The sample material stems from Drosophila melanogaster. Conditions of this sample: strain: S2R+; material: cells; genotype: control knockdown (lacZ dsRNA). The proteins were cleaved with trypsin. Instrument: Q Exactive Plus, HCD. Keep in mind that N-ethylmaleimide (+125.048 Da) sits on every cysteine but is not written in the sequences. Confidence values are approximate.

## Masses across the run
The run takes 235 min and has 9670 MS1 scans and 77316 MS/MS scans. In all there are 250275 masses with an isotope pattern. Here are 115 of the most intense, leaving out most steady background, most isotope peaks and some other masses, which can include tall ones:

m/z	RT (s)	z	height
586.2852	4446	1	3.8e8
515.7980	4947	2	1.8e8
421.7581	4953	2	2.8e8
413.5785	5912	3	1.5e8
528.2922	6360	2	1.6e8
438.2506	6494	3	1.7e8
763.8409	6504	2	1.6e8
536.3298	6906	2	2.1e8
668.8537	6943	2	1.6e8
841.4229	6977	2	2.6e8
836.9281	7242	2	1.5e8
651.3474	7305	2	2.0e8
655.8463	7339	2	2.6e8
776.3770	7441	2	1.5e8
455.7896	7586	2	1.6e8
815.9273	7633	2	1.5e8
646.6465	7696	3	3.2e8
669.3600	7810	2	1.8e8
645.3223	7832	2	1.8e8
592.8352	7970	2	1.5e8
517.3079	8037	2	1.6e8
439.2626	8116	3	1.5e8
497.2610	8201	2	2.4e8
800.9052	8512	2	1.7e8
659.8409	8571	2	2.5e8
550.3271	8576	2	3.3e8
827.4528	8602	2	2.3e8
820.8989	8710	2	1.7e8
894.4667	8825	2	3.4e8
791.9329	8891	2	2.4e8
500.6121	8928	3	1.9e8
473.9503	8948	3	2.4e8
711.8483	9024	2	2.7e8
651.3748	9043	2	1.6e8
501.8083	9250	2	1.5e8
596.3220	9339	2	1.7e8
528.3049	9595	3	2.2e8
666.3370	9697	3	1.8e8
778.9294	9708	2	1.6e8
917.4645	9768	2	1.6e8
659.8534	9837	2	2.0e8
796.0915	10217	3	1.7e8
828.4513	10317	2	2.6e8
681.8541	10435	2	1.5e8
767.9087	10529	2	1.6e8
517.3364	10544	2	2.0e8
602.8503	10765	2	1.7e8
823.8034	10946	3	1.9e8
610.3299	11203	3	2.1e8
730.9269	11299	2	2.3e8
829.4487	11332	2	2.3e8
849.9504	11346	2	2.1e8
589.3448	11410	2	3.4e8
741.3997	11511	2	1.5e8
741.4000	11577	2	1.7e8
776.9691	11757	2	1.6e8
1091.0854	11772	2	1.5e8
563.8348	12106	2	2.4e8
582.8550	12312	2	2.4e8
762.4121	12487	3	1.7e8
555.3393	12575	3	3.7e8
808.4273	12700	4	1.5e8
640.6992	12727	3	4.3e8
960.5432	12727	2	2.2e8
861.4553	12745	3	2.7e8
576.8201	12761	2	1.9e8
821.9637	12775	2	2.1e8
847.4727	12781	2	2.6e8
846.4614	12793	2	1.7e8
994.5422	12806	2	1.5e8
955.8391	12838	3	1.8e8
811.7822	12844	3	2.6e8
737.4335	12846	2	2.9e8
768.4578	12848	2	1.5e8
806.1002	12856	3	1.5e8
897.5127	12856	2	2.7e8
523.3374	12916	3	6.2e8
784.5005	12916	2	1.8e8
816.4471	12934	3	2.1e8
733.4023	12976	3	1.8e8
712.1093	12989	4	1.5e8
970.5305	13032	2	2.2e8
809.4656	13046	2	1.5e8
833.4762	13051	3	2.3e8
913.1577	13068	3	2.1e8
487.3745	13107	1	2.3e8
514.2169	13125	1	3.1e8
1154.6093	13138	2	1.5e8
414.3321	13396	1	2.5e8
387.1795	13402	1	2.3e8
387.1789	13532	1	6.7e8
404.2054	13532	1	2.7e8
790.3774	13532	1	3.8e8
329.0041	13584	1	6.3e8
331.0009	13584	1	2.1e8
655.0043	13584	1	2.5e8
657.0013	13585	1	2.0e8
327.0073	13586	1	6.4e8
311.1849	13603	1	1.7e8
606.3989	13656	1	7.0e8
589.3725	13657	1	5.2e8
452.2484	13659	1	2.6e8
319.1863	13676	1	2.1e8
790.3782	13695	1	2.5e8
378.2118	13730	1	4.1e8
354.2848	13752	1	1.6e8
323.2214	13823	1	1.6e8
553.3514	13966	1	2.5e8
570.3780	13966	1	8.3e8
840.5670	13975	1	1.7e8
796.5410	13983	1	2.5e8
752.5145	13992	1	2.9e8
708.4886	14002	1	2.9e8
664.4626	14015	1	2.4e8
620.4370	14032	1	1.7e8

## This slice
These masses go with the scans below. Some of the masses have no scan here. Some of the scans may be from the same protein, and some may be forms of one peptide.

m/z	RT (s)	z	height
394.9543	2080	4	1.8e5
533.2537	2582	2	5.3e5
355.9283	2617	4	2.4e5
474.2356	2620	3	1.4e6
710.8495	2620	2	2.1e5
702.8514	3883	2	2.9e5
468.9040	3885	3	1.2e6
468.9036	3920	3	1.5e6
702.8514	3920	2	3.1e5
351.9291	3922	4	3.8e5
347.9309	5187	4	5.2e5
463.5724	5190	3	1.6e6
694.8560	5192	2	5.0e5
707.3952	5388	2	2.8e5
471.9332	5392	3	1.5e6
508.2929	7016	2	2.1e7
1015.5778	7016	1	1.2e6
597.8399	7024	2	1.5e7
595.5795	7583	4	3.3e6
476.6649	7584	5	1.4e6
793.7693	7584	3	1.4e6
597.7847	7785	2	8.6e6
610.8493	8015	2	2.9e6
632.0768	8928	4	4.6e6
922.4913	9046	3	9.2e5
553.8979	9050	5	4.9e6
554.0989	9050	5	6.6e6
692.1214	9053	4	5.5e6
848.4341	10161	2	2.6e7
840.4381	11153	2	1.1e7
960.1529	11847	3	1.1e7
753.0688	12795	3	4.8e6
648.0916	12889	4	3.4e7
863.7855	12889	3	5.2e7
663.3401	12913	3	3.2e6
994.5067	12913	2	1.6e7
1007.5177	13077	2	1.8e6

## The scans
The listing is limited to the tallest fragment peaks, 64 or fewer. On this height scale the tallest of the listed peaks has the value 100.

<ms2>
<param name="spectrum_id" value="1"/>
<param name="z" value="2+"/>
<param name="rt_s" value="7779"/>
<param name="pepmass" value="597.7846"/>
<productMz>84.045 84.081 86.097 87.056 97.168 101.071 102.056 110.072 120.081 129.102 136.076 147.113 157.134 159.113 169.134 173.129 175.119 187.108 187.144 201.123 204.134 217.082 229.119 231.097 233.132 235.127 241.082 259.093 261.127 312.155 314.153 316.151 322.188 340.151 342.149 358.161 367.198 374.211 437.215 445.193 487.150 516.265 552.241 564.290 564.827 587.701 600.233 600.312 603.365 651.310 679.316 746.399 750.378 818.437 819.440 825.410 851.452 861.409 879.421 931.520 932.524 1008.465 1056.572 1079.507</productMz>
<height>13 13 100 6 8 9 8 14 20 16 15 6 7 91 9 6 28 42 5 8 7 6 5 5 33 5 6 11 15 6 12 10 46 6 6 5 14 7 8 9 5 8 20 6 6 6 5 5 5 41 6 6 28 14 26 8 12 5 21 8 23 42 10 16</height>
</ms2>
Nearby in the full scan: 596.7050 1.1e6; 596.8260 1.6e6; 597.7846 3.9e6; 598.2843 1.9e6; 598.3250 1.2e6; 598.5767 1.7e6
What it could be:
- SVEEVVDDFR [99%]
Interpreted peaks: y1 at 175.12, y2 at 322.19, y3 at 437.22, y4 at 552.24, y5 at 651.31, y6 at 750.38, y7 at 879.42, y8 at 1008.47, b2 at 187.11, b3 at 316.15, b4 at 445.19, y7-H2O at 861.41, a2 at 159.11, internal VE-CO at 201.12, internal VE at 229.12, internal EE-CO at 231.10, internal EE-H2O at 241.08, internal EE at 259.09, internal VEE-H2O at 340.15, internal VEE at 358.16, Imm-E-H2O at 84.05, Imm-E at 102.06, Imm-F at 120.08

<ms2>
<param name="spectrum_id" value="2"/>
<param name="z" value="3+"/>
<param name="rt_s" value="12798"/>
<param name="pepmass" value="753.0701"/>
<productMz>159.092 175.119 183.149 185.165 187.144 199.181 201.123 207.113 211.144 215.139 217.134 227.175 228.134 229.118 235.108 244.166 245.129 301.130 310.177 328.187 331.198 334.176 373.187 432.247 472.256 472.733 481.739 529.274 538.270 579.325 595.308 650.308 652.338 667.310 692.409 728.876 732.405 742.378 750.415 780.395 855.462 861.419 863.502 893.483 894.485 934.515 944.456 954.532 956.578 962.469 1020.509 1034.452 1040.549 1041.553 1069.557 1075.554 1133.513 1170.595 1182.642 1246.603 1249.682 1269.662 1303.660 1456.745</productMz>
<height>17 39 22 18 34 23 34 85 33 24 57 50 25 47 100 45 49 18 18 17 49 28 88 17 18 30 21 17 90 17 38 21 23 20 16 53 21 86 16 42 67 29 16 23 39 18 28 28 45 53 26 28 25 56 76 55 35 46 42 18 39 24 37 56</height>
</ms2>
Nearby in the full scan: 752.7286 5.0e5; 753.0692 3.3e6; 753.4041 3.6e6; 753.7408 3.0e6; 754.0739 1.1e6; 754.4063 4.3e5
What it could be:
- LRNFTNDTLLDVLFYTSPK [99%]
Interpreted peaks: y2 at 244.17, y3 at 331.20, y4 at 432.25, y5 at 595.31, y6 at 742.38, y7 at 855.46, y8 at 954.53, y9 at 1069.56, y10 at 1182.64, b7 at 861.42, b8 at 962.47, b8 2+ at 481.74, b9 at 1075.55, b11 at 1303.66, b11 2+ at 652.34, b8-H2O at 944.46, b8-H2O 2+ at 472.73, b9-H2O 2+ at 529.27, internal LDV at 328.19

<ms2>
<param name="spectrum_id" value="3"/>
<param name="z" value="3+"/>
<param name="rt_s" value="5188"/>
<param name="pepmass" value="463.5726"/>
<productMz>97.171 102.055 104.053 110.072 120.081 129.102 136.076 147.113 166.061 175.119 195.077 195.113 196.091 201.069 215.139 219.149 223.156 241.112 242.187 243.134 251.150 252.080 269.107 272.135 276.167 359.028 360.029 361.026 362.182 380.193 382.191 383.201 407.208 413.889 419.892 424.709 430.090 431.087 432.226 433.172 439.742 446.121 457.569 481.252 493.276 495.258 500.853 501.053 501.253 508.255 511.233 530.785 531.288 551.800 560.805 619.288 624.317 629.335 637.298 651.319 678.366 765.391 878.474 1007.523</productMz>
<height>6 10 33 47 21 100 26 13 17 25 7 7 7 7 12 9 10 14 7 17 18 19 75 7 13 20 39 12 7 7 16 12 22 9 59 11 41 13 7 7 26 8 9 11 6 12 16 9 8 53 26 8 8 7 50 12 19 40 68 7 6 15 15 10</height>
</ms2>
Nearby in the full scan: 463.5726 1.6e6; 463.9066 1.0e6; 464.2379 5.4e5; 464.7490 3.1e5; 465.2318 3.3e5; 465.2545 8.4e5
What it could be:
- MHLELKETMTR [99%]
Interpreted peaks: y1 at 175.12, y2 at 276.17, y3 at 407.21, y4 at 508.26, y5 at 637.30, y6 at 765.39, y6 2+ at 383.20, y7 at 878.47, y7 2+ at 439.74, y8 at 1007.52, y9 2+ at 560.81, y10 2+ at 629.34, y10 3+ at 419.89, b2 at 269.11, b3 at 382.19, b4 at 511.23, b5 at 624.32, y5-H2O at 619.29, y8-H2O 2+ at 495.26, y9-H2O 2+ at 551.80, b7-H2O 2+ at 432.23, a2 at 241.11, precursor-H2O 3+ at 457.57, internal LE-CO at 215.14, internal HL-CO at 223.16, internal LK at 242.19, internal LE at 243.13, internal HL at 251.15, internal HLE-H2O at 362.18, internal HLE at 380.19, internal HLEL at 493.28, Imm-E at 102.06, Imm-M at 104.05, Imm-H at 110.07

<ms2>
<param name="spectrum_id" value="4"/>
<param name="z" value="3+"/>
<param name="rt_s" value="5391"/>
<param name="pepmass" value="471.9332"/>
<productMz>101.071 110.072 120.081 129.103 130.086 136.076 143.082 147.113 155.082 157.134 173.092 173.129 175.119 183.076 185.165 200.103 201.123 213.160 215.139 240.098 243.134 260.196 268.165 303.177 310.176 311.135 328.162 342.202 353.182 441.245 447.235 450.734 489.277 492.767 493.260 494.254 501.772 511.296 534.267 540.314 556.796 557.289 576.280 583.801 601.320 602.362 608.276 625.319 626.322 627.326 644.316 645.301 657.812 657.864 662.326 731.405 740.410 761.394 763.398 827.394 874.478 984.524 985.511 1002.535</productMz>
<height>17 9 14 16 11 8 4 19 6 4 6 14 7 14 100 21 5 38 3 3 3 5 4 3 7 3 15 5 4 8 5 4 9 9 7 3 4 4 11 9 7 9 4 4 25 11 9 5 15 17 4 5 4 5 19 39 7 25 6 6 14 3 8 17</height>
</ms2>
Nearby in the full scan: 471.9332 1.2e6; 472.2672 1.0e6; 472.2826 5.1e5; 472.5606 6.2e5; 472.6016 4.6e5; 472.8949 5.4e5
What it could be:
- VIAQQLVQSHYK [99%]
Interpreted peaks: y1 at 147.11, y2 at 310.18, y3 at 447.24, y4 at 534.27, y5 at 662.33, y6 at 761.39, y7 at 874.48, y8 at 1002.54, y8 2+ at 501.77, y10 2+ at 601.32, y11 2+ at 657.86, b2 at 213.16, b5 at 540.31, y1-H2O at 129.10, y1-NH3 at 130.09, y5-H2O at 644.32, y5-NH3 at 645.30, y8-H2O at 984.52, y8-NH3 at 985.51, y8-H2O 2+ at 492.77, y8-NH3 2+ at 493.26, y9-H2O 2+ at 556.80, y9-NH3 2+ at 557.29, a2 at 185.17, internal AQ at 200.10, internal AQQ at 328.16, internal IAQQ at 441.25, Imm-Q at 101.07, Imm-H at 110.07, Imm-Y at 136.08

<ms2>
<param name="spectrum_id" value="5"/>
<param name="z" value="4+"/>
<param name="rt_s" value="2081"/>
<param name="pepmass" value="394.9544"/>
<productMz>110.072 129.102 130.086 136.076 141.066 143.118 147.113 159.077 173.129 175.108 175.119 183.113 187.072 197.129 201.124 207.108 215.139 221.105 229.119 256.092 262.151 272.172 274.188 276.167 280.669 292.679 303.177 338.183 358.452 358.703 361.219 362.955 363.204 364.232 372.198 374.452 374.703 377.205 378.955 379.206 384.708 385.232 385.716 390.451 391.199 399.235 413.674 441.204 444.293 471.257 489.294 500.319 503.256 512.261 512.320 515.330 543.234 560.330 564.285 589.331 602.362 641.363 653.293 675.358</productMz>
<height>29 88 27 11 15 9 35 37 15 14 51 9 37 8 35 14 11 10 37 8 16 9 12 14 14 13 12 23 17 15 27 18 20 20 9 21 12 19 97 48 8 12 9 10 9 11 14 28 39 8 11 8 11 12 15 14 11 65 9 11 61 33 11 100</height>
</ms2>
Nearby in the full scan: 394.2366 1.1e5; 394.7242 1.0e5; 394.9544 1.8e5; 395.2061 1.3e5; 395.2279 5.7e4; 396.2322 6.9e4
What it could be:
- RM(ox)HLELKETM(ox)TR [90%]
Interpreted peaks: y1 at 175.12, y2 at 276.17, y5 at 653.29, y6 2+ at 391.20, y8 2+ at 512.26, b3 at 441.20, b3 2+ at 221.11, y8-H2O 2+ at 503.26, b3-CH4SO at 377.21, precursor-CH4SO 4+ at 378.96, precursor-H2O 4+ at 390.45, Imm-H at 110.07, precursor-CH4SO 4+ isotope at 379.21

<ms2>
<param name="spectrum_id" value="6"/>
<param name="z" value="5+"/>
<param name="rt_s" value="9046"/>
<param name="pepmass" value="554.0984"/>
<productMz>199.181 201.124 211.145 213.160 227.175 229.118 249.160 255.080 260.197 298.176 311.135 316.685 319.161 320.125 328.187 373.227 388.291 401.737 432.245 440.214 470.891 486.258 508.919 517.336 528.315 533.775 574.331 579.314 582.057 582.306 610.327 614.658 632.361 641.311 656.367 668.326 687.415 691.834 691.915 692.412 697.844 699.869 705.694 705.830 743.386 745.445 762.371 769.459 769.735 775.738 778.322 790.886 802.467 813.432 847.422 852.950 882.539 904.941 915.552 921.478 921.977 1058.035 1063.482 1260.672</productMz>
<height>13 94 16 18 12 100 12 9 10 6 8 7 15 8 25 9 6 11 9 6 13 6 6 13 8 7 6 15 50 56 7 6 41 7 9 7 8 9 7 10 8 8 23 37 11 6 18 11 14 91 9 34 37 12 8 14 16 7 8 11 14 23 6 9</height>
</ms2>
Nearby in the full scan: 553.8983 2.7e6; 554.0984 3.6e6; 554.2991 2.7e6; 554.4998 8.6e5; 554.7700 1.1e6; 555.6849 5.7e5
What it could be:
- VEVLPISWHGHLHSEELGIDEKLK at M+1 [99%]
Interpreted peaks: y2 at 260.20, y3 at 388.29, y4 at 517.34, y5 at 632.36, y5 2+ at 316.69, y6 at 745.45, y6 2+ at 373.23, y7 at 802.47, y7 2+ at 401.74, y8 at 915.55, y11 at 1260.67, y15 2+ at 852.95, y16 2+ at 921.48, y16 3+ at 614.66, y18 2+ at 1058.04, y18 3+ at 705.69, y19 3+ at 743.39, y20 3+ at 775.74, y21 3+ at 813.43, b2 at 229.12, b3 at 328.19, a2 at 201.12, internal LP at 211.15, internal VL at 213.16, internal PIS at 298.18, internal IDEK at 486.26, y16 2+ isotope at 921.98

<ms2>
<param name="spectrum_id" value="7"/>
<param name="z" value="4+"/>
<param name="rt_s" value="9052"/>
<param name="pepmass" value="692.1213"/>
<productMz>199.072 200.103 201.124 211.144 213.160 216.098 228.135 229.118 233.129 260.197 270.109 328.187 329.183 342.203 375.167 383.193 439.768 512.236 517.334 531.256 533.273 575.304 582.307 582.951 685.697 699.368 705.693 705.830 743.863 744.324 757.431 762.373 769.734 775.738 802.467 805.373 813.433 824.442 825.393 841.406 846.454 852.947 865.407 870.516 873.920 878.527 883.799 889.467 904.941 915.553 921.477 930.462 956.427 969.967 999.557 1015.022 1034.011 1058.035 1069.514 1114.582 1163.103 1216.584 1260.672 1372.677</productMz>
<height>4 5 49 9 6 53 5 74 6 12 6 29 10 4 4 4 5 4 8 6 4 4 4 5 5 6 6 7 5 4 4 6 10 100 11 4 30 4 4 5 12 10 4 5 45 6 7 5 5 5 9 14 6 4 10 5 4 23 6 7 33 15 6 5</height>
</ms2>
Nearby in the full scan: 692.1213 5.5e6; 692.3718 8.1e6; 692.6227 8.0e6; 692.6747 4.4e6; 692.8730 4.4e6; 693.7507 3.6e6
What it could be:
- VEVLPISWHGHLHSEELGIDEKLK [99%]
Interpreted peaks: y2 at 260.20, y4 at 517.33, y7 at 802.47, y8 at 915.55, y11 at 1260.67, y12 2+ at 699.37, y14 2+ at 824.44, y15 2+ at 852.95, y16 2+ at 921.48, y18 2+ at 1058.04, y18 3+ at 705.69, y19 2+ at 1114.58, y20 2+ at 1163.10, y20 3+ at 775.74, y21 3+ at 813.43, y22 3+ at 846.45, y23 3+ at 889.47, b2 at 229.12, b3 at 328.19, a2 at 201.12, internal LP at 211.14, internal VL at 213.16, internal EVL at 342.20

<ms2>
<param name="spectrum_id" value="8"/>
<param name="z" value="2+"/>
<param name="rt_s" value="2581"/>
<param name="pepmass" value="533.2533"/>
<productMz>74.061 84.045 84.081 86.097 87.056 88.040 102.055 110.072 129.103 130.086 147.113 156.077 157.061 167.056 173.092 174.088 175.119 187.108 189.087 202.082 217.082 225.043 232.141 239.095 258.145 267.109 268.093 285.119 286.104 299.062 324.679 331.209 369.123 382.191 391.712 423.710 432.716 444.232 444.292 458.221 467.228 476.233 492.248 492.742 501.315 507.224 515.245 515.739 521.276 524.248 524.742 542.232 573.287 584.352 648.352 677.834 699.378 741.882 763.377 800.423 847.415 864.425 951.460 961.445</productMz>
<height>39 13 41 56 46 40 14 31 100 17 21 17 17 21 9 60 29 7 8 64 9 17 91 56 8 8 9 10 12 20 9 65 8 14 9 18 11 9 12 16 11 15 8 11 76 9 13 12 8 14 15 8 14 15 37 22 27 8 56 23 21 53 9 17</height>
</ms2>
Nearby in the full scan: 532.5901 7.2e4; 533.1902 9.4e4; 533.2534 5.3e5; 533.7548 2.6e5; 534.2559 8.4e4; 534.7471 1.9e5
What it could be:
- NSTDM(ox)GLVGR [99%]
Interpreted peaks: y1 at 175.12, y2 at 232.14, y3 at 331.21, y4 at 444.29, y5 at 501.32, y6 at 648.35, y6 2+ at 324.68, y7 at 763.38, y7 2+ at 382.19, y8 at 864.43, y8 2+ at 432.72, y9 at 951.46, y9 2+ at 476.23, b2 at 202.08, y6-CH4SO at 584.35, y7-CH4SO at 699.38, y8-CH4SO at 800.42, y8-H2O 2+ at 423.71, y9-CH4SO 2+ at 444.23, y9-H2O 2+ at 467.23, b3-H2O at 285.12, b3-NH3 at 286.10, a1 at 87.06, a2 at 174.09, precursor-H2O 2+ at 524.25, precursor-NH3 2+ at 524.74, internal ST at 189.09, internal TD at 217.08, Imm-T at 74.06, Imm-L/I at 86.10, Imm-D at 88.04

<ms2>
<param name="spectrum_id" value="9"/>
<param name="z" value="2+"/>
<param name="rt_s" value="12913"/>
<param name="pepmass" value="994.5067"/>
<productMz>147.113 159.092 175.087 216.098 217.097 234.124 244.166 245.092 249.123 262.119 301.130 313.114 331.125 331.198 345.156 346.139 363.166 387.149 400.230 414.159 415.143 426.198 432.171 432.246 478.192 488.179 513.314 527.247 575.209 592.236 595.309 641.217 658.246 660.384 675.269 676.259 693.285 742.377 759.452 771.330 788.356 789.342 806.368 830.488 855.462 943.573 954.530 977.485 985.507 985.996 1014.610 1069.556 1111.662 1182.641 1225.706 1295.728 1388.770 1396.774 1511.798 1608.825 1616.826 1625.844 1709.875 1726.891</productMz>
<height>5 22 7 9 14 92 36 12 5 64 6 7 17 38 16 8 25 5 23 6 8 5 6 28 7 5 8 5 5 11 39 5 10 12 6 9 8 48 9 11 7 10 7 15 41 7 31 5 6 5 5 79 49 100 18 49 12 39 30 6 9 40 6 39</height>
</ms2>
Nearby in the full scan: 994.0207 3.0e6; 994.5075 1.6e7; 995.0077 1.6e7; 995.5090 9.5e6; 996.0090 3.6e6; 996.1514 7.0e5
Relative to scan 2, the neutral mass is about 269.19 Da lighter. Recurring here: scan 2's y3, y4, y5, y6, y7, y8, y9 and y10. Shifted by that mass: scan 2's b7 to 592.24 (b5 here), b8 to 693.29 (b6 here), b9 to 806.37 (b7 here).
What it could be:
- NFTNDTLLDVLFYTSPK [99%]
Interpreted peaks: y1 at 147.11, y2 at 244.17, y3 at 331.20, y4 at 432.25, y5 at 595.31, y6 at 742.38, y7 at 855.46, y8 at 954.53, y9 at 1069.56, y10 at 1182.64, y11 at 1295.73, y12 at 1396.77, y13 at 1511.80, y14 at 1625.84, y15 at 1726.89, b2 at 262.12, b3 at 363.17, b5 at 592.24, b6 at 693.29, b7 at 806.37, y14-NH3 at 1608.83, y15-NH3 at 1709.88, b2-NH3 at 245.09, b3-H2O at 345.16, b3-NH3 at 346.14, b5-NH3 at 575.21, b6-H2O at 675.27, b6-NH3 at 676.26, b7-H2O at 788.36, b7-NH3 at 789.34, a2 at 234.12, precursor-H2O 2+ at 985.51, precursor-NH3 2+ at 986.00, internal TN at 216.10, internal FT at 249.12, internal TND-H2O at 313.11, internal TND at 331.13, internal TNDT at 432.17, internal FTND at 478.19

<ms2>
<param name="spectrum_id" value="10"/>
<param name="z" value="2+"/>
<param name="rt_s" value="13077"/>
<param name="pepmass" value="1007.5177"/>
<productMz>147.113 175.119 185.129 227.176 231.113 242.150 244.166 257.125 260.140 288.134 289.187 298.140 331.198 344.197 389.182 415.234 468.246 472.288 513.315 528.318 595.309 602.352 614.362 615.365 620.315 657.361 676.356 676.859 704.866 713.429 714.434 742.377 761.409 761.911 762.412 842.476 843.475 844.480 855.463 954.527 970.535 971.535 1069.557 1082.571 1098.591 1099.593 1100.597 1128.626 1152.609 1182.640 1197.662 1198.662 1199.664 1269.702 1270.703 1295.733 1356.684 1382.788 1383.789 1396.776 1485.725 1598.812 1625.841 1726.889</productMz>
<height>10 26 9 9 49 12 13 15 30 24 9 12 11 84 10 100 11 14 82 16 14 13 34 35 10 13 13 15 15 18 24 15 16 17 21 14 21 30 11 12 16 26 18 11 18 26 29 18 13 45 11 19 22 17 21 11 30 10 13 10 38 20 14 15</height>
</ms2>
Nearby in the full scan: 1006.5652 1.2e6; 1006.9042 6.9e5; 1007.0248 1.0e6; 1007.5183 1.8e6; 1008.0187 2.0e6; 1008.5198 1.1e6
Compared with scan 9, the neutral mass is about 26.02 Da heavier. The peaks in common include that scan's y7, y8, y9, y10, y11, y12, y14 and y15. Shifted by that mass: that scan's b2 to 288.13, b3 to 389.18.
What it could be:
- (+26)-NFTNDTLLDVLFYTSPK [85%]
- something else [15%]
Interpreted peaks: y1 at 147.11, y2 at 244.17, y3 at 331.20, y5 at 595.31, y6 at 742.38, y7 at 855.46, y8 at 954.53, y9 at 1069.56, y10 at 1182.64, y11 at 1295.73, y12 at 1396.78, y14 at 1625.84, y15 at 1726.89, b2 at 288.13, b3 at 389.18, a2 at 260.14

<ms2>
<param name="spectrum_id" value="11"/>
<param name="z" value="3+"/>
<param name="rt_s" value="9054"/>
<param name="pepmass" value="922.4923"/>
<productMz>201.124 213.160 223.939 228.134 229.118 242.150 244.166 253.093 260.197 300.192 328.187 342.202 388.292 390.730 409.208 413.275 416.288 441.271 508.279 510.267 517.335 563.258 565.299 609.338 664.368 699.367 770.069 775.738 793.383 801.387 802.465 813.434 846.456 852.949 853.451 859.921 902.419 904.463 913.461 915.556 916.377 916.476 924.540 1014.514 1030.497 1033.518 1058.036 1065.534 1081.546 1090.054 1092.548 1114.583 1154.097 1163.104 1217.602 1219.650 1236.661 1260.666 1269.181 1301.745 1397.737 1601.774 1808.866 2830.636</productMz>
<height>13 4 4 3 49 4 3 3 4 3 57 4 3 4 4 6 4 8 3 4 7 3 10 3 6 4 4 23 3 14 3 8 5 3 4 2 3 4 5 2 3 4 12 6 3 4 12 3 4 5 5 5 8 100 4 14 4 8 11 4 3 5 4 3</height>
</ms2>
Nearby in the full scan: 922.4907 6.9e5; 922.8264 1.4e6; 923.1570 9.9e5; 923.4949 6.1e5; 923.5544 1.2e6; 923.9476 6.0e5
Same neutral mass as scan 7, at another charge and at about the same time. The peaks in common include that scan's y11, y12 2+, y15 2+, y18 2+, y19 2+, y20 2+, y21 3+ and y22 3+.
What it could be:
- VEVLPISWHGHLHSEELGIDEKLK [99%]
Interpreted peaks: y2 at 260.20, y3 at 388.29, y4 at 517.34, y7 at 802.47, y8 at 915.56, y11 at 1260.67, y12 at 1397.74, y12 2+ at 699.37, y15 2+ at 852.95, y17 2+ at 1014.51, y18 2+ at 1058.04, y19 2+ at 1114.58, y20 2+ at 1163.10, y21 2+ at 1219.65, y21 3+ at 813.43, y22 2+ at 1269.18, y22 3+ at 846.46, b2 at 229.12, b3 at 328.19, b4 at 441.27, y20-H2O 2+ at 1154.10, a2 at 201.12, a3 at 300.19, a4 at 413.28, internal VL at 213.16, internal EVL at 342.20, y15 2+ isotope at 853.45

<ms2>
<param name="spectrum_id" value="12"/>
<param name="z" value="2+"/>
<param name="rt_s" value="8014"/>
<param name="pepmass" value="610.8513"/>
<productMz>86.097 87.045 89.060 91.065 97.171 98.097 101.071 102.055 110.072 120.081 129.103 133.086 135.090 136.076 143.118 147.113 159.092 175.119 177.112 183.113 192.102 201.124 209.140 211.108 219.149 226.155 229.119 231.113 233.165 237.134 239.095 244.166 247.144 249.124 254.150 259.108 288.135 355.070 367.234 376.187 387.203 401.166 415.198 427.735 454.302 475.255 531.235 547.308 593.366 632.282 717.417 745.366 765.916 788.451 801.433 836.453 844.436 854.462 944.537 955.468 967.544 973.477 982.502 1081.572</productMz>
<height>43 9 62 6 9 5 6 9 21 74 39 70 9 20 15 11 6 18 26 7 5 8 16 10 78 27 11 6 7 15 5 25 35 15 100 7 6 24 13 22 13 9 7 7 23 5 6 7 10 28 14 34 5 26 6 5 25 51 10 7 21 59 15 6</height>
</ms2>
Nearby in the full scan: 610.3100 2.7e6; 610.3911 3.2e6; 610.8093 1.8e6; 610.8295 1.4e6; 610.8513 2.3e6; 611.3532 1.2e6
What it could be:
- (+26)-VQLPTSDPLPK [85%]
- something else [15%]
Interpreted peaks: y1 at 147.11, y2 at 244.17, y4 at 454.30, y8 at 854.46, y8 2+ at 427.74, y9 at 967.54, b2 at 254.15, b3 at 367.23, y1-H2O at 129.10, y8-H2O at 836.45, a1 at 98.10, a2 at 226.16, internal PTSD at 401.17, Imm-L/I at 86.10, Imm-Q at 101.07

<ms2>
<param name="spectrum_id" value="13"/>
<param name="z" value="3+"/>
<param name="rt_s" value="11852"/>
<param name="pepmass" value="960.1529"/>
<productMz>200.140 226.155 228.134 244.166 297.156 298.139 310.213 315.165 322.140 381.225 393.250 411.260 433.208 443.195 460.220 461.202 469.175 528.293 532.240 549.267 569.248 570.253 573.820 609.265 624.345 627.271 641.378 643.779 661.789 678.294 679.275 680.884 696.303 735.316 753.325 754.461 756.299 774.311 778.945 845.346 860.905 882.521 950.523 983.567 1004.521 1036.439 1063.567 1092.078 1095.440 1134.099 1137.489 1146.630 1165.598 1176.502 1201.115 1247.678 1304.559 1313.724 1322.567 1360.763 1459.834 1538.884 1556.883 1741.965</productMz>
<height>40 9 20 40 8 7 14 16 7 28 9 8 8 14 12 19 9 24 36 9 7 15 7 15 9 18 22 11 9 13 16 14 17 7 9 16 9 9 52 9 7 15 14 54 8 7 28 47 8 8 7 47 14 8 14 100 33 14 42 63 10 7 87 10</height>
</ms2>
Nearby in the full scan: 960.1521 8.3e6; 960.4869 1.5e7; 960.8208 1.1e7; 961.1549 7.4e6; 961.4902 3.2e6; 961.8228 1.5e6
What it could be:
- QVSYAM(ox)GPEGTGQPVITYTQLIFHPK [99%]
Interpreted peaks: y2 at 244.17, y3 at 381.23, y4 at 528.29, y5 at 641.38, y6 at 754.46, y7 at 882.52, y8 at 983.57, y9 at 1146.63, y9 2+ at 573.82, y10 at 1247.68, y10 2+ at 624.35, y11 at 1360.76, y11 2+ at 680.88, y12 at 1459.83, y13 at 1556.88, y13 2+ at 778.95, y15 at 1741.97, y17 2+ at 950.52, y19 2+ at 1063.57, y20 2+ at 1092.08, y21 2+ at 1165.60, y22 2+ at 1201.12, b2 at 228.13, b3 at 315.17, b5 at 549.27, b6 at 696.30, b7 at 753.33, b10 at 1036.44, b11 at 1137.49, b13 at 1322.57, y2-H2O at 226.16, y13-H2O at 1538.88, b3-H2O at 297.16, b3-NH3 at 298.14, b4-H2O at 460.22, b4-NH3 at 461.20, b5-NH3 at 532.24, b6-H2O at 678.29, b6-NH3 at 679.28, b7-H2O at 735.32, b12-H2O at 1176.50, b13-H2O at 1304.56, a2 at 200.14, internal PVI at 310.21, internal SYA at 322.14, internal PVIT at 411.26, internal SYAM(ox) at 469.18, internal PEGTGQ at 570.25

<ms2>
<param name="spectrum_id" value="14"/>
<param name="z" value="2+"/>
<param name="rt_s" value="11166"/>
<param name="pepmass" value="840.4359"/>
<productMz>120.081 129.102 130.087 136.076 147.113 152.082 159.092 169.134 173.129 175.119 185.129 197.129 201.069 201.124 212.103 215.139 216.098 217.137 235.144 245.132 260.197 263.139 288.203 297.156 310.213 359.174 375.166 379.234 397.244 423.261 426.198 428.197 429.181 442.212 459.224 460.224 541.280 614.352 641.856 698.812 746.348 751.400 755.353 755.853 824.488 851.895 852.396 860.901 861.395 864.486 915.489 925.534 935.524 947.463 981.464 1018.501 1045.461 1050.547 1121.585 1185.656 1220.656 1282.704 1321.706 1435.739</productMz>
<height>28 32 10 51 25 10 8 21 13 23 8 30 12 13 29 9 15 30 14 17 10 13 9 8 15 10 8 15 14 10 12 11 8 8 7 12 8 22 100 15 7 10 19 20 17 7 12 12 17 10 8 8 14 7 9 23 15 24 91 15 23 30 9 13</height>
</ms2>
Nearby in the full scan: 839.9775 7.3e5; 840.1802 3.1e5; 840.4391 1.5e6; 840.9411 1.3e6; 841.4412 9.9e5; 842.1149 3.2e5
What it could be:
- IMNTVADALNDVYLK [99%]
Interpreted peaks: y1 at 147.11, y2 at 260.20, y3 at 423.26, y6 at 751.40, y7 at 864.49, y8 at 935.52, y9 at 1050.55, y10 at 1121.59, y11 at 1220.66, y12 at 1321.71, y13 at 1435.74, b2 at 245.13, b3 at 359.17, b4 at 460.22, y1-H2O at 129.10, y1-NH3 at 130.09, b4-H2O at 442.21, b5-H2O at 541.28, a2 at 217.14, Imm-Y at 136.08

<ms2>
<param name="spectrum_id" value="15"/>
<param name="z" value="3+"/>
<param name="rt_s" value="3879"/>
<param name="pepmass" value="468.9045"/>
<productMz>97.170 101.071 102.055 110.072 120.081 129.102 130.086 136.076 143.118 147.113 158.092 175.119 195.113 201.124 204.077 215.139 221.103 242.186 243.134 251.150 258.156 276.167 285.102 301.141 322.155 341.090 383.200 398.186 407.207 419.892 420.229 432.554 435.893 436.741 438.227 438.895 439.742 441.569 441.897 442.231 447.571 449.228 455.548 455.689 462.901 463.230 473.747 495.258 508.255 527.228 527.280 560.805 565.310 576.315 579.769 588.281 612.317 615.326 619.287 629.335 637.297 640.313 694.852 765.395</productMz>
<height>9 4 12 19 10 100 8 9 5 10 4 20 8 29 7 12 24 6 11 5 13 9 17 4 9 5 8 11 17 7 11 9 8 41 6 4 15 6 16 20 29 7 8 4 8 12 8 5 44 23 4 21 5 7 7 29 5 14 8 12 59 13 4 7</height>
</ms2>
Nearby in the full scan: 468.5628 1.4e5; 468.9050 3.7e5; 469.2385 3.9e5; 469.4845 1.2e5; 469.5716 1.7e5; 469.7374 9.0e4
Against scan 3, this peptide measures about 16.00 Da heavier. Shared peaks include scan 3's y4, y5, y6, y6 2+, y7 2+, y9 2+, y10 2+ and y10 3+. Moved by the same mass: scan 3's b2 to 285.10, b3 to 398.19, b4 to 527.23, b5 to 640.31.
What it could be:
- M(ox)HLELKETMTR [99%]
Interpreted peaks: y1 at 175.12, y2 at 276.17, y3 at 407.21, y4 at 508.26, y5 at 637.30, y6 at 765.40, y6 2+ at 383.20, y7 2+ at 439.74, y9 2+ at 560.81, y10 2+ at 629.34, y10 3+ at 419.89, b2 at 285.10, b3 at 398.19, b4 at 527.23, b5 at 640.31, b7 2+ at 449.23, y1-NH3 at 158.09, y2-H2O at 258.16, y5-H2O at 619.29, y8-H2O 2+ at 495.26, b2-CH4SO at 221.10, b5-CH4SO at 576.32, a5 at 612.32, precursor-CH4SO 3+ at 447.57, precursor-H2O 3+ at 462.90, precursor-NH3 3+ at 463.23, Imm-E at 102.06, Imm-H at 110.07, y10 3+ isotope at 420.23

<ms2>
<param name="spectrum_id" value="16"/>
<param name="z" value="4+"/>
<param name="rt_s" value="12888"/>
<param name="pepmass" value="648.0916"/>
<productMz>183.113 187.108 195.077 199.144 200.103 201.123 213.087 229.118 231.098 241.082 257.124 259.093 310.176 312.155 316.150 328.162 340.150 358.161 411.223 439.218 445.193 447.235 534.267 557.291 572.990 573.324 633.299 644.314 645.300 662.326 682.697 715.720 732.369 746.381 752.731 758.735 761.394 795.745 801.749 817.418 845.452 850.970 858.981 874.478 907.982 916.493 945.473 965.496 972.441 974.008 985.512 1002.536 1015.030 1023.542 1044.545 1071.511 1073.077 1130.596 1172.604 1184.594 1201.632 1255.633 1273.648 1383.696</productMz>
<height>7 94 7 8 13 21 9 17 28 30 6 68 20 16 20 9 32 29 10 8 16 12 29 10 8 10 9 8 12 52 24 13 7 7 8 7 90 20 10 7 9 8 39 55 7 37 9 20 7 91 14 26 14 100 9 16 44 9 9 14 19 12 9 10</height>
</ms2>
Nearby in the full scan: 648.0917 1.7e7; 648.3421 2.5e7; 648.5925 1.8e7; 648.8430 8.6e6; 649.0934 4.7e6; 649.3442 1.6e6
Against scan 4, this peptide measures about 1175.56 Da heavier. Shared peaks include that scan's y2, y3, y4, y5, y6, y7 and y8.
What it could be:
- SVEEVVDDFRVIAQQLVQSHYK [90%]
Interpreted peaks: y2 at 310.18, y3 at 447.24, y4 at 534.27, y5 at 662.33, y6 at 761.39, y7 at 874.48, y8 at 1002.54, y9 at 1130.60, y10 at 1201.63, y14 2+ at 858.98, y14 3+ at 572.99, y15 2+ at 916.49, y16 2+ at 974.01, y17 2+ at 1023.54, y17 3+ at 682.70, y18 2+ at 1073.08, y18 3+ at 715.72, y19 3+ at 758.74, y20 3+ at 801.75, b2 at 187.11, b3 at 316.15, b4 at 445.19, y5-H2O at 644.31, y5-NH3 at 645.30, y8-NH3 at 985.51, y9-NH3 2+ at 557.29, y15-NH3 2+ at 907.98, y16-NH3 2+ at 965.50, y17-NH3 2+ at 1015.03, internal VV at 199.14, internal AQ at 200.10, internal VE-CO at 201.12, internal VE at 229.12, internal EE-CO at 231.10, internal EE-H2O at 241.08, internal QQ at 257.12, internal EE at 259.09, internal AQQ at 328.16, internal VEE-H2O at 340.15, internal VEE at 358.16, y14 3+ isotope at 573.32

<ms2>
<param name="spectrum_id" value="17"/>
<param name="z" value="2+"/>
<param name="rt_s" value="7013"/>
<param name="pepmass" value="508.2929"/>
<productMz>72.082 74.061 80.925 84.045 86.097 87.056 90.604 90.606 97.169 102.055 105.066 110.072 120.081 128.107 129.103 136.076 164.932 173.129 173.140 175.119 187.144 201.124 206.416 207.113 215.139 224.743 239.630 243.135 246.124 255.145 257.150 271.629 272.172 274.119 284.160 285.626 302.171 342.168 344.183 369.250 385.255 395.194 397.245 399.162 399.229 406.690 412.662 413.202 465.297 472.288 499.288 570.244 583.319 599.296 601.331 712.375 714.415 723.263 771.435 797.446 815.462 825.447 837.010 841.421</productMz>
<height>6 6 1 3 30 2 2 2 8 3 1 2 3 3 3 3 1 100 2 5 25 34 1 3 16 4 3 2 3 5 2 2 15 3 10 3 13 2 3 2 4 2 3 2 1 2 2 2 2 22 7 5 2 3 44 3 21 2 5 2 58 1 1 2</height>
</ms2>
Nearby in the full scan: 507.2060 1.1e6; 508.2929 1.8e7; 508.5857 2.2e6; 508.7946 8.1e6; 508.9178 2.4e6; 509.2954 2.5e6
What it could be:
- SITLESIPR [99%]
Interpreted peaks: y1 at 175.12, y2 at 272.17, y3 at 385.26, y4 at 472.29, y5 at 601.33, y6 at 714.42, y7 at 815.46, b2 at 201.12, b3 at 302.17, y2-NH3 at 255.15, y5-H2O at 583.32, y7-H2O at 797.45, y7-H2O 2+ at 399.23, b3-H2O at 284.16, b4-H2O at 397.25, a2 at 173.13, precursor-H2O 2+ at 499.29, internal IT-CO at 187.14, internal IT at 215.14, internal LE at 243.14, internal TLE at 344.18, Imm-T at 74.06, Imm-E-H2O at 84.05, Imm-L/I at 86.10, Imm-E at 102.06

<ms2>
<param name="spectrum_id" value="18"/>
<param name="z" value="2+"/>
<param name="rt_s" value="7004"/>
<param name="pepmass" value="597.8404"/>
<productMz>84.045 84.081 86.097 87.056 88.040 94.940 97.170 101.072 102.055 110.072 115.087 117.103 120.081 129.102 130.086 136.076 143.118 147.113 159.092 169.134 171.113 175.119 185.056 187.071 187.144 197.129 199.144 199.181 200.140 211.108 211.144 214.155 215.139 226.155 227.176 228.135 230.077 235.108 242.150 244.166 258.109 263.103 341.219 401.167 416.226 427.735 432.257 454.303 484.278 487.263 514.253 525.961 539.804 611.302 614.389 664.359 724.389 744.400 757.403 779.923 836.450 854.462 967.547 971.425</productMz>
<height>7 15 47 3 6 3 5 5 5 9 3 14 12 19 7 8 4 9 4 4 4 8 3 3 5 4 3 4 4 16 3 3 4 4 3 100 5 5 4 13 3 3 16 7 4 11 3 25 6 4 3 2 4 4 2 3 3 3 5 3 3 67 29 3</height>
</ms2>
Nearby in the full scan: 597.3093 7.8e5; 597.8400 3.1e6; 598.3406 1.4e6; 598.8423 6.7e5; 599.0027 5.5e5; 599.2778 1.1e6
Compared with scan 12, this peptide measures about 26.02 Da lighter. Shared peaks include that scan's y1, y2, y4, y8, y8 2+ and y9. Moved by the same mass: that scan's b2 to 228.14, b3 to 341.22.
What it could be:
- VQLPTSDPLPK [99%]
Interpreted peaks: y1 at 147.11, y2 at 244.17, y4 at 454.30, y7 at 757.40, y8 at 854.46, y8 2+ at 427.74, y9 at 967.55, y9 2+ at 484.28, b2 at 228.14, b3 at 341.22, y1-H2O at 129.10, y1-NH3 at 130.09, y2-H2O at 226.16, y8-H2O at 836.45, b2-NH3 at 211.11, a2 at 200.14, internal LP at 211.14, internal QL-CO at 214.16, internal QL at 242.15, internal PTSD at 401.17, internal PTSDPL at 611.30, Imm-Q-NH3 at 84.05, Imm-K-NH3 at 84.08, Imm-L/I at 86.10, Imm-D at 88.04, Imm-Q at 101.07

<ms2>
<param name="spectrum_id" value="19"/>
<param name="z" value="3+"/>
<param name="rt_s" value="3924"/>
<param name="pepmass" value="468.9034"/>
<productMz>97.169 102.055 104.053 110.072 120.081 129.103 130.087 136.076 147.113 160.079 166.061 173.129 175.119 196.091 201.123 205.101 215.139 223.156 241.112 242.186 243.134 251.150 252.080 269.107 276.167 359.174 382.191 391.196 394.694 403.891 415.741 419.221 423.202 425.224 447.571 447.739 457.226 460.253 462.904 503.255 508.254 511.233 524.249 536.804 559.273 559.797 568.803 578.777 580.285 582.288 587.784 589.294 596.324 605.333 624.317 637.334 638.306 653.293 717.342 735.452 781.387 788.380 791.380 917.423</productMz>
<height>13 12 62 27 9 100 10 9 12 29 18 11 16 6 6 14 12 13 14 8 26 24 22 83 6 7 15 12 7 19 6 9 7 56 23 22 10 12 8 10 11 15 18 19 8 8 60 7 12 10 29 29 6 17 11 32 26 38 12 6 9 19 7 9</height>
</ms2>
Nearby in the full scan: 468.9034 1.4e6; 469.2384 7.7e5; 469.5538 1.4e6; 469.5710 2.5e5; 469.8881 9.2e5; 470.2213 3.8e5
Compared with scan 3, the neutral mass is about 15.99 Da heavier. The peaks in common include that scan's b2, b3, b4, b5, y1 and y2. Shifted by that mass, divided by the ion's charge: that scan's y3 to 423.20, y4 to 524.25, y5 to 653.29, y6 to 781.39, y6 2+ to 391.20.
What it could be:
- MHLELKETM(ox)TR [99%]
Interpreted peaks: y1 at 175.12, y2 at 276.17, y3 at 423.20, y4 at 524.25, y5 at 653.29, y6 at 781.39, y6 2+ at 391.20, y7 2+ at 447.74, y9 2+ at 568.80, y10 2+ at 637.33, y10 3+ at 425.22, b2 at 269.11, b3 at 382.19, b4 at 511.23, b5 at 624.32, y4-CH4SO at 460.25, y5-CH4SO at 589.29, y7-CH4SO 2+ at 415.74, y8-H2O 2+ at 503.26, y9-CH4SO 2+ at 536.80, y9-H2O 2+ at 559.80, y10-CH4SO 2+ at 605.33, a2 at 241.11, a5 at 596.32, precursor-CH4SO 3+ at 447.57, precursor-H2O 3+ at 462.90, Imm-E at 102.06, Imm-M at 104.05, Imm-H at 110.07
Probable co-eluting peptide: MTGSLEAHSNGFR [z=3] - y5 at 580.29, y6 at 717.34, y7 at 788.38, y8 at 917.42

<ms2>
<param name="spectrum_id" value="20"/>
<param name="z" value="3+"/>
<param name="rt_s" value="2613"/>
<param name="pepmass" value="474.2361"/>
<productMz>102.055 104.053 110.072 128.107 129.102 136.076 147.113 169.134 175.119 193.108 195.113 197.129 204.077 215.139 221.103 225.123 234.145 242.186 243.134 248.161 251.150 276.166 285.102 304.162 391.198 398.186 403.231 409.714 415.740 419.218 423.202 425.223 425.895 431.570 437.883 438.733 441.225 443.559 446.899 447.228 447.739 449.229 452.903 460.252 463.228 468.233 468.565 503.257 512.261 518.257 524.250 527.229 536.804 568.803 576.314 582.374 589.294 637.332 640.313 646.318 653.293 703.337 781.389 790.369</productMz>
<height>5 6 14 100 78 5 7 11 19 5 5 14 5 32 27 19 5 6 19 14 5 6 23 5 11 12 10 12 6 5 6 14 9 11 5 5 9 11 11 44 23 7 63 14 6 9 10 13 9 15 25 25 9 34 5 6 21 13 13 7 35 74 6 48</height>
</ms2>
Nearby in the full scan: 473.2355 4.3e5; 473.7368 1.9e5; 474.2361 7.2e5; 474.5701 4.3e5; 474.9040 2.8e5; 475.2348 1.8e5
Compared with scan 15, this peptide measures about 15.99 Da heavier. Shared peaks include that scan's b2, b3, b4, b5, b7 2+, y1 and y2. Moved by the same mass, divided by the ion's charge: that scan's y3 to 423.20, y4 to 524.25, y5 to 653.29, y6 to 781.39, y6 2+ to 391.20.
What it could be:
- M(ox)HLELKETM(ox)TR [99%]
Interpreted peaks: y1 at 175.12, y2 at 276.17, y3 at 423.20, y4 at 524.25, y5 at 653.29, y6 at 781.39, y6 2+ at 391.20, y7 2+ at 447.74, y8 2+ at 512.26, y9 2+ at 568.80, y10 2+ at 637.33, y10 3+ at 425.22, b2 at 285.10, b3 at 398.19, b4 at 527.23, b5 at 640.31, b7 2+ at 449.23, y4-CH4SO at 460.25, y5-CH4SO at 589.29, y7-CH4SO 2+ at 415.74, y7-H2O 2+ at 438.73, y8-H2O 2+ at 503.26, y9-CH4SO 2+ at 536.80, b2-CH4SO at 221.10, b4-CH4SO at 463.23, b5-CH4SO at 576.31, precursor-CH4SO 3+ at 452.90, precursor-H2O 3+ at 468.23, precursor-NH3 3+ at 468.57, Imm-E at 102.06, Imm-M at 104.05, Imm-H at 110.07

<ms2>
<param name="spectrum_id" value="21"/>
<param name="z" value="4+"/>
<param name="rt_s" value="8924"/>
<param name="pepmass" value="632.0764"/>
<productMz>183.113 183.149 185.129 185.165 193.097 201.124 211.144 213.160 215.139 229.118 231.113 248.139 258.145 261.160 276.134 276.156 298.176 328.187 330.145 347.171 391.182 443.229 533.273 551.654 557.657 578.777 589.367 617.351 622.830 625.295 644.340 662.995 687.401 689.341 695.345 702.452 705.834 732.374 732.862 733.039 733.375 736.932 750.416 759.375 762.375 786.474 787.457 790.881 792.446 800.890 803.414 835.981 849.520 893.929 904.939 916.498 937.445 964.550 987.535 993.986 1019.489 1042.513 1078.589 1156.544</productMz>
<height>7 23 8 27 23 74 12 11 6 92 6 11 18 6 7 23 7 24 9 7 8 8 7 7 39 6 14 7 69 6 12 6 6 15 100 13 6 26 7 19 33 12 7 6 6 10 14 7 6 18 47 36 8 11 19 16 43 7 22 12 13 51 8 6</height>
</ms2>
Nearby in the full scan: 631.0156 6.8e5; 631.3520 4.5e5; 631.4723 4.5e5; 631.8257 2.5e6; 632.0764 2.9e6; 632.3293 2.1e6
What it could be:
- VEVLPISWHGHLHSEELGIDEK at M+1 [99%]
Interpreted peaks: y2 at 276.16, y3 at 391.18, y7 at 803.41, y9 at 1019.49, y10 at 1156.54, y10 2+ at 578.78, y14 2+ at 800.89, y15 2+ at 893.93, y16 2+ at 937.45, y16 3+ at 625.30, y17 2+ at 993.99, y17 3+ at 663.00, y18 2+ at 1042.51, y18 3+ at 695.35, y19 3+ at 733.04, b2 at 229.12, b3 at 328.19, y2-H2O at 258.15, a2 at 201.12, internal LP-CO at 183.15, internal VL-CO at 185.17, internal LP at 211.14, internal VL at 213.16, internal PIS at 298.18, y19 3+ isotope at 733.38

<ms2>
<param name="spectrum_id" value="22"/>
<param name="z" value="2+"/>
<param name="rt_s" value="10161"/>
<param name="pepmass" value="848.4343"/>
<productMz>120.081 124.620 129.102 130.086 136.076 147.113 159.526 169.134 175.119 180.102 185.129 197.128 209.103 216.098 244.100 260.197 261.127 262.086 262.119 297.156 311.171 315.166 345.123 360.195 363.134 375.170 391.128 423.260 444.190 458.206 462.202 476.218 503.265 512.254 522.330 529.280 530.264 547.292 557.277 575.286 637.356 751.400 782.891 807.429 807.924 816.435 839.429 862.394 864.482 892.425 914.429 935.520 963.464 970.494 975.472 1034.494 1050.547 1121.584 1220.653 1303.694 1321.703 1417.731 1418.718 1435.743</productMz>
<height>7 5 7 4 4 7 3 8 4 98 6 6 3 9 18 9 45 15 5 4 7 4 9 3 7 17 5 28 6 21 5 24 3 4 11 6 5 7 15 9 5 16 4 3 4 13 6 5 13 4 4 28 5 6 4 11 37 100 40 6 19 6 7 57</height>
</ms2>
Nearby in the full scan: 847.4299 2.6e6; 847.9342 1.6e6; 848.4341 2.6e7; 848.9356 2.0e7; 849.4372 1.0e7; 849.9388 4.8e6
Compared with scan 14, the neutral mass is about 16.00 Da heavier. The peaks in common include scan 14's y6, y7, y8, y9, y10, y11, y12 and y13. Shifted by that mass: that scan's b2 to 261.13, b3 to 375.17, b4 to 476.22.
What it could be:
- IM(ox)NTVADALNDVYLK [99%]
Interpreted peaks: y1 at 147.11, y2 at 260.20, y3 at 423.26, y4 at 522.33, y5 at 637.36, y6 at 751.40, y7 at 864.48, y8 at 935.52, y9 at 1050.55, y10 at 1121.58, y11 at 1220.65, y12 at 1321.70, y13 at 1435.74, b2 at 261.13, b3 at 375.17, b4 at 476.22, b5 at 575.29, y1-H2O at 129.10, y1-NH3 at 130.09, y12-H2O at 1303.69, y13-H2O at 1417.73, y13-NH3 at 1418.72, y14-H2O 2+ at 782.89, b2-CH4SO at 197.13, b3-CH4SO at 311.17, b4-H2O at 458.21, b5-H2O at 557.28, a5 at 547.29, precursor-CH4SO 2+ at 816.44, precursor-H2O 2+ at 839.43, internal AL at 185.13, internal NT at 216.10, internal M(ox)N at 262.09, internal NTV-H2O at 297.16, internal NTV at 315.17, internal M(ox)NT-H2O at 345.12, internal M(ox)NT at 363.13, internal M(ox)NTV at 462.20, Imm-Y at 136.08

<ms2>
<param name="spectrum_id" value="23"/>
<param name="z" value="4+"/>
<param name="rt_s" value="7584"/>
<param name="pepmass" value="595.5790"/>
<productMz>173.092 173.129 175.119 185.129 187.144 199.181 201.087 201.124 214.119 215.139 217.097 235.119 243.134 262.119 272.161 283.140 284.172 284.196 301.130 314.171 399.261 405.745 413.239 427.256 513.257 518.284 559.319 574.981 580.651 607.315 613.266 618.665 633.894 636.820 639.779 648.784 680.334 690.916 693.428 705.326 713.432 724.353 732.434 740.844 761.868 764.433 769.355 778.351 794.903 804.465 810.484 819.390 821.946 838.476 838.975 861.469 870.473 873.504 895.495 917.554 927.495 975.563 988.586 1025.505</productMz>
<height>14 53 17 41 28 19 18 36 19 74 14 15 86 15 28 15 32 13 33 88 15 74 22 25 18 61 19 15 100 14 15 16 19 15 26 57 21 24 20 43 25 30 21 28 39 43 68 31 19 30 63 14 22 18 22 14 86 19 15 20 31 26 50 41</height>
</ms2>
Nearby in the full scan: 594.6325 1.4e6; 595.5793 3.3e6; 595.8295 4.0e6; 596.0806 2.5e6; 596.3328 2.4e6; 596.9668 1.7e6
What it could be:
- IEALVNPDM(ox)NGIRPVLIPHHK [99%]
Interpreted peaks: y2 at 284.17, y4 at 518.28, y11 2+ at 633.89, y12 2+ at 690.92, y13 2+ at 764.43, y14 2+ at 821.95, y15 2+ at 870.47, y15 3+ at 580.65, y16 2+ at 927.50, y16 3+ at 618.67, b2 at 243.13, b3 at 314.17, b4 at 427.26, y13-CH4SO 2+ at 732.43, y15-CH4SO 2+ at 838.48, y15-H2O 2+ at 861.47, y16-CH4SO 2+ at 895.50, a2 at 215.14, a4 at 399.26, internal ALV at 284.20, internal EALV at 413.24, y15-CH4SO 2+ isotope at 838.98

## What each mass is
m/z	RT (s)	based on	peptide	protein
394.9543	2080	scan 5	RM(ox)HLELKETM(ox)TR	PAPLA1
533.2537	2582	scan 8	NSTDM(ox)GLVGR	PAPLA1
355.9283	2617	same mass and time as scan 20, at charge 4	M(ox)HLELKETM(ox)TR	PAPLA1
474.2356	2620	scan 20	M(ox)HLELKETM(ox)TR	PAPLA1
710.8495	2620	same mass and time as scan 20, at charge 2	M(ox)HLELKETM(ox)TR	PAPLA1
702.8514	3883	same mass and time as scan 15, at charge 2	M(ox)HLELKETMTR	PAPLA1
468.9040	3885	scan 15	M(ox)HLELKETMTR	PAPLA1
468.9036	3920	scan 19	MHLELKETM(ox)TR	PAPLA1
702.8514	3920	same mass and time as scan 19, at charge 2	MHLELKETM(ox)TR	PAPLA1
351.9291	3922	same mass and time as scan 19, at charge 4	MHLELKETM(ox)TR	PAPLA1
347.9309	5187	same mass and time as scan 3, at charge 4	MHLELKETMTR	PAPLA1
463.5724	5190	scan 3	MHLELKETMTR	PAPLA1
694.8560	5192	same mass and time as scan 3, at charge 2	MHLELKETMTR	PAPLA1
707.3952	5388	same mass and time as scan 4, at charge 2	VIAQQLVQSHYK	PAPLA1
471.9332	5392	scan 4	VIAQQLVQSHYK	PAPLA1
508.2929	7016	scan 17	SITLESIPR	PAPLA1
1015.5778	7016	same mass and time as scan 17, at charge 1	SITLESIPR	PAPLA1
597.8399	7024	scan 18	VQLPTSDPLPK	PAPLA1
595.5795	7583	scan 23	IEALVNPDM(ox)NGIRPVLIPHHK	PAPLA1
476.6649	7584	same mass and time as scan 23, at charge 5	IEALVNPDM(ox)NGIRPVLIPHHK	PAPLA1
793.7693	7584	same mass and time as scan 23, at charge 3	IEALVNPDM(ox)NGIRPVLIPHHK	PAPLA1
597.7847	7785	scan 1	SVEEVVDDFR	PAPLA1
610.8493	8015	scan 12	(+26)-VQLPTSDPLPK	PAPLA1
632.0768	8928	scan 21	VEVLPISWHGHLHSEELGIDEK at M+1	PAPLA1
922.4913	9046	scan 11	VEVLPISWHGHLHSEELGIDEKLK	PAPLA1
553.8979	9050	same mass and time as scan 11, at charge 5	VEVLPISWHGHLHSEELGIDEKLK	PAPLA1
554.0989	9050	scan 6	VEVLPISWHGHLHSEELGIDEKLK at M+1	PAPLA1
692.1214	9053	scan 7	VEVLPISWHGHLHSEELGIDEKLK	PAPLA1
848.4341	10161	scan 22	IM(ox)NTVADALNDVYLK	PAPLA1
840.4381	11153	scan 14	IMNTVADALNDVYLK	PAPLA1
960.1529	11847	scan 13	QVSYAM(ox)GPEGTGQPVITYTQLIFHPK	PAPLA1
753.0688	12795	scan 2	LRNFTNDTLLDVLFYTSPK	PAPLA1
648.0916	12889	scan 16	SVEEVVDDFRVIAQQLVQSHYK	PAPLA1
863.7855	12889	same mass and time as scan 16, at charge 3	SVEEVVDDFRVIAQQLVQSHYK	PAPLA1
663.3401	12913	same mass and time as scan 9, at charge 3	NFTNDTLLDVLFYTSPK	PAPLA1
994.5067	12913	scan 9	NFTNDTLLDVLFYTSPK	PAPLA1
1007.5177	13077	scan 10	(+26)-NFTNDTLLDVLFYTSPK	PAPLA1

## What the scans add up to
- Scans 1, 2, 3, 4, 5, 6, 7, 8, 9, 10, 11, 12, 13, 14, 15, 16, 17, 18, 19, 20, 21, 22 and 23: 15 peptides of LD21067p (PAPLA1, Q9VLS7). These scans cover residues 1564-1647, 1652-1666, 1723-1759, 1806-1826 and 1830-1841 of its 2016 residues.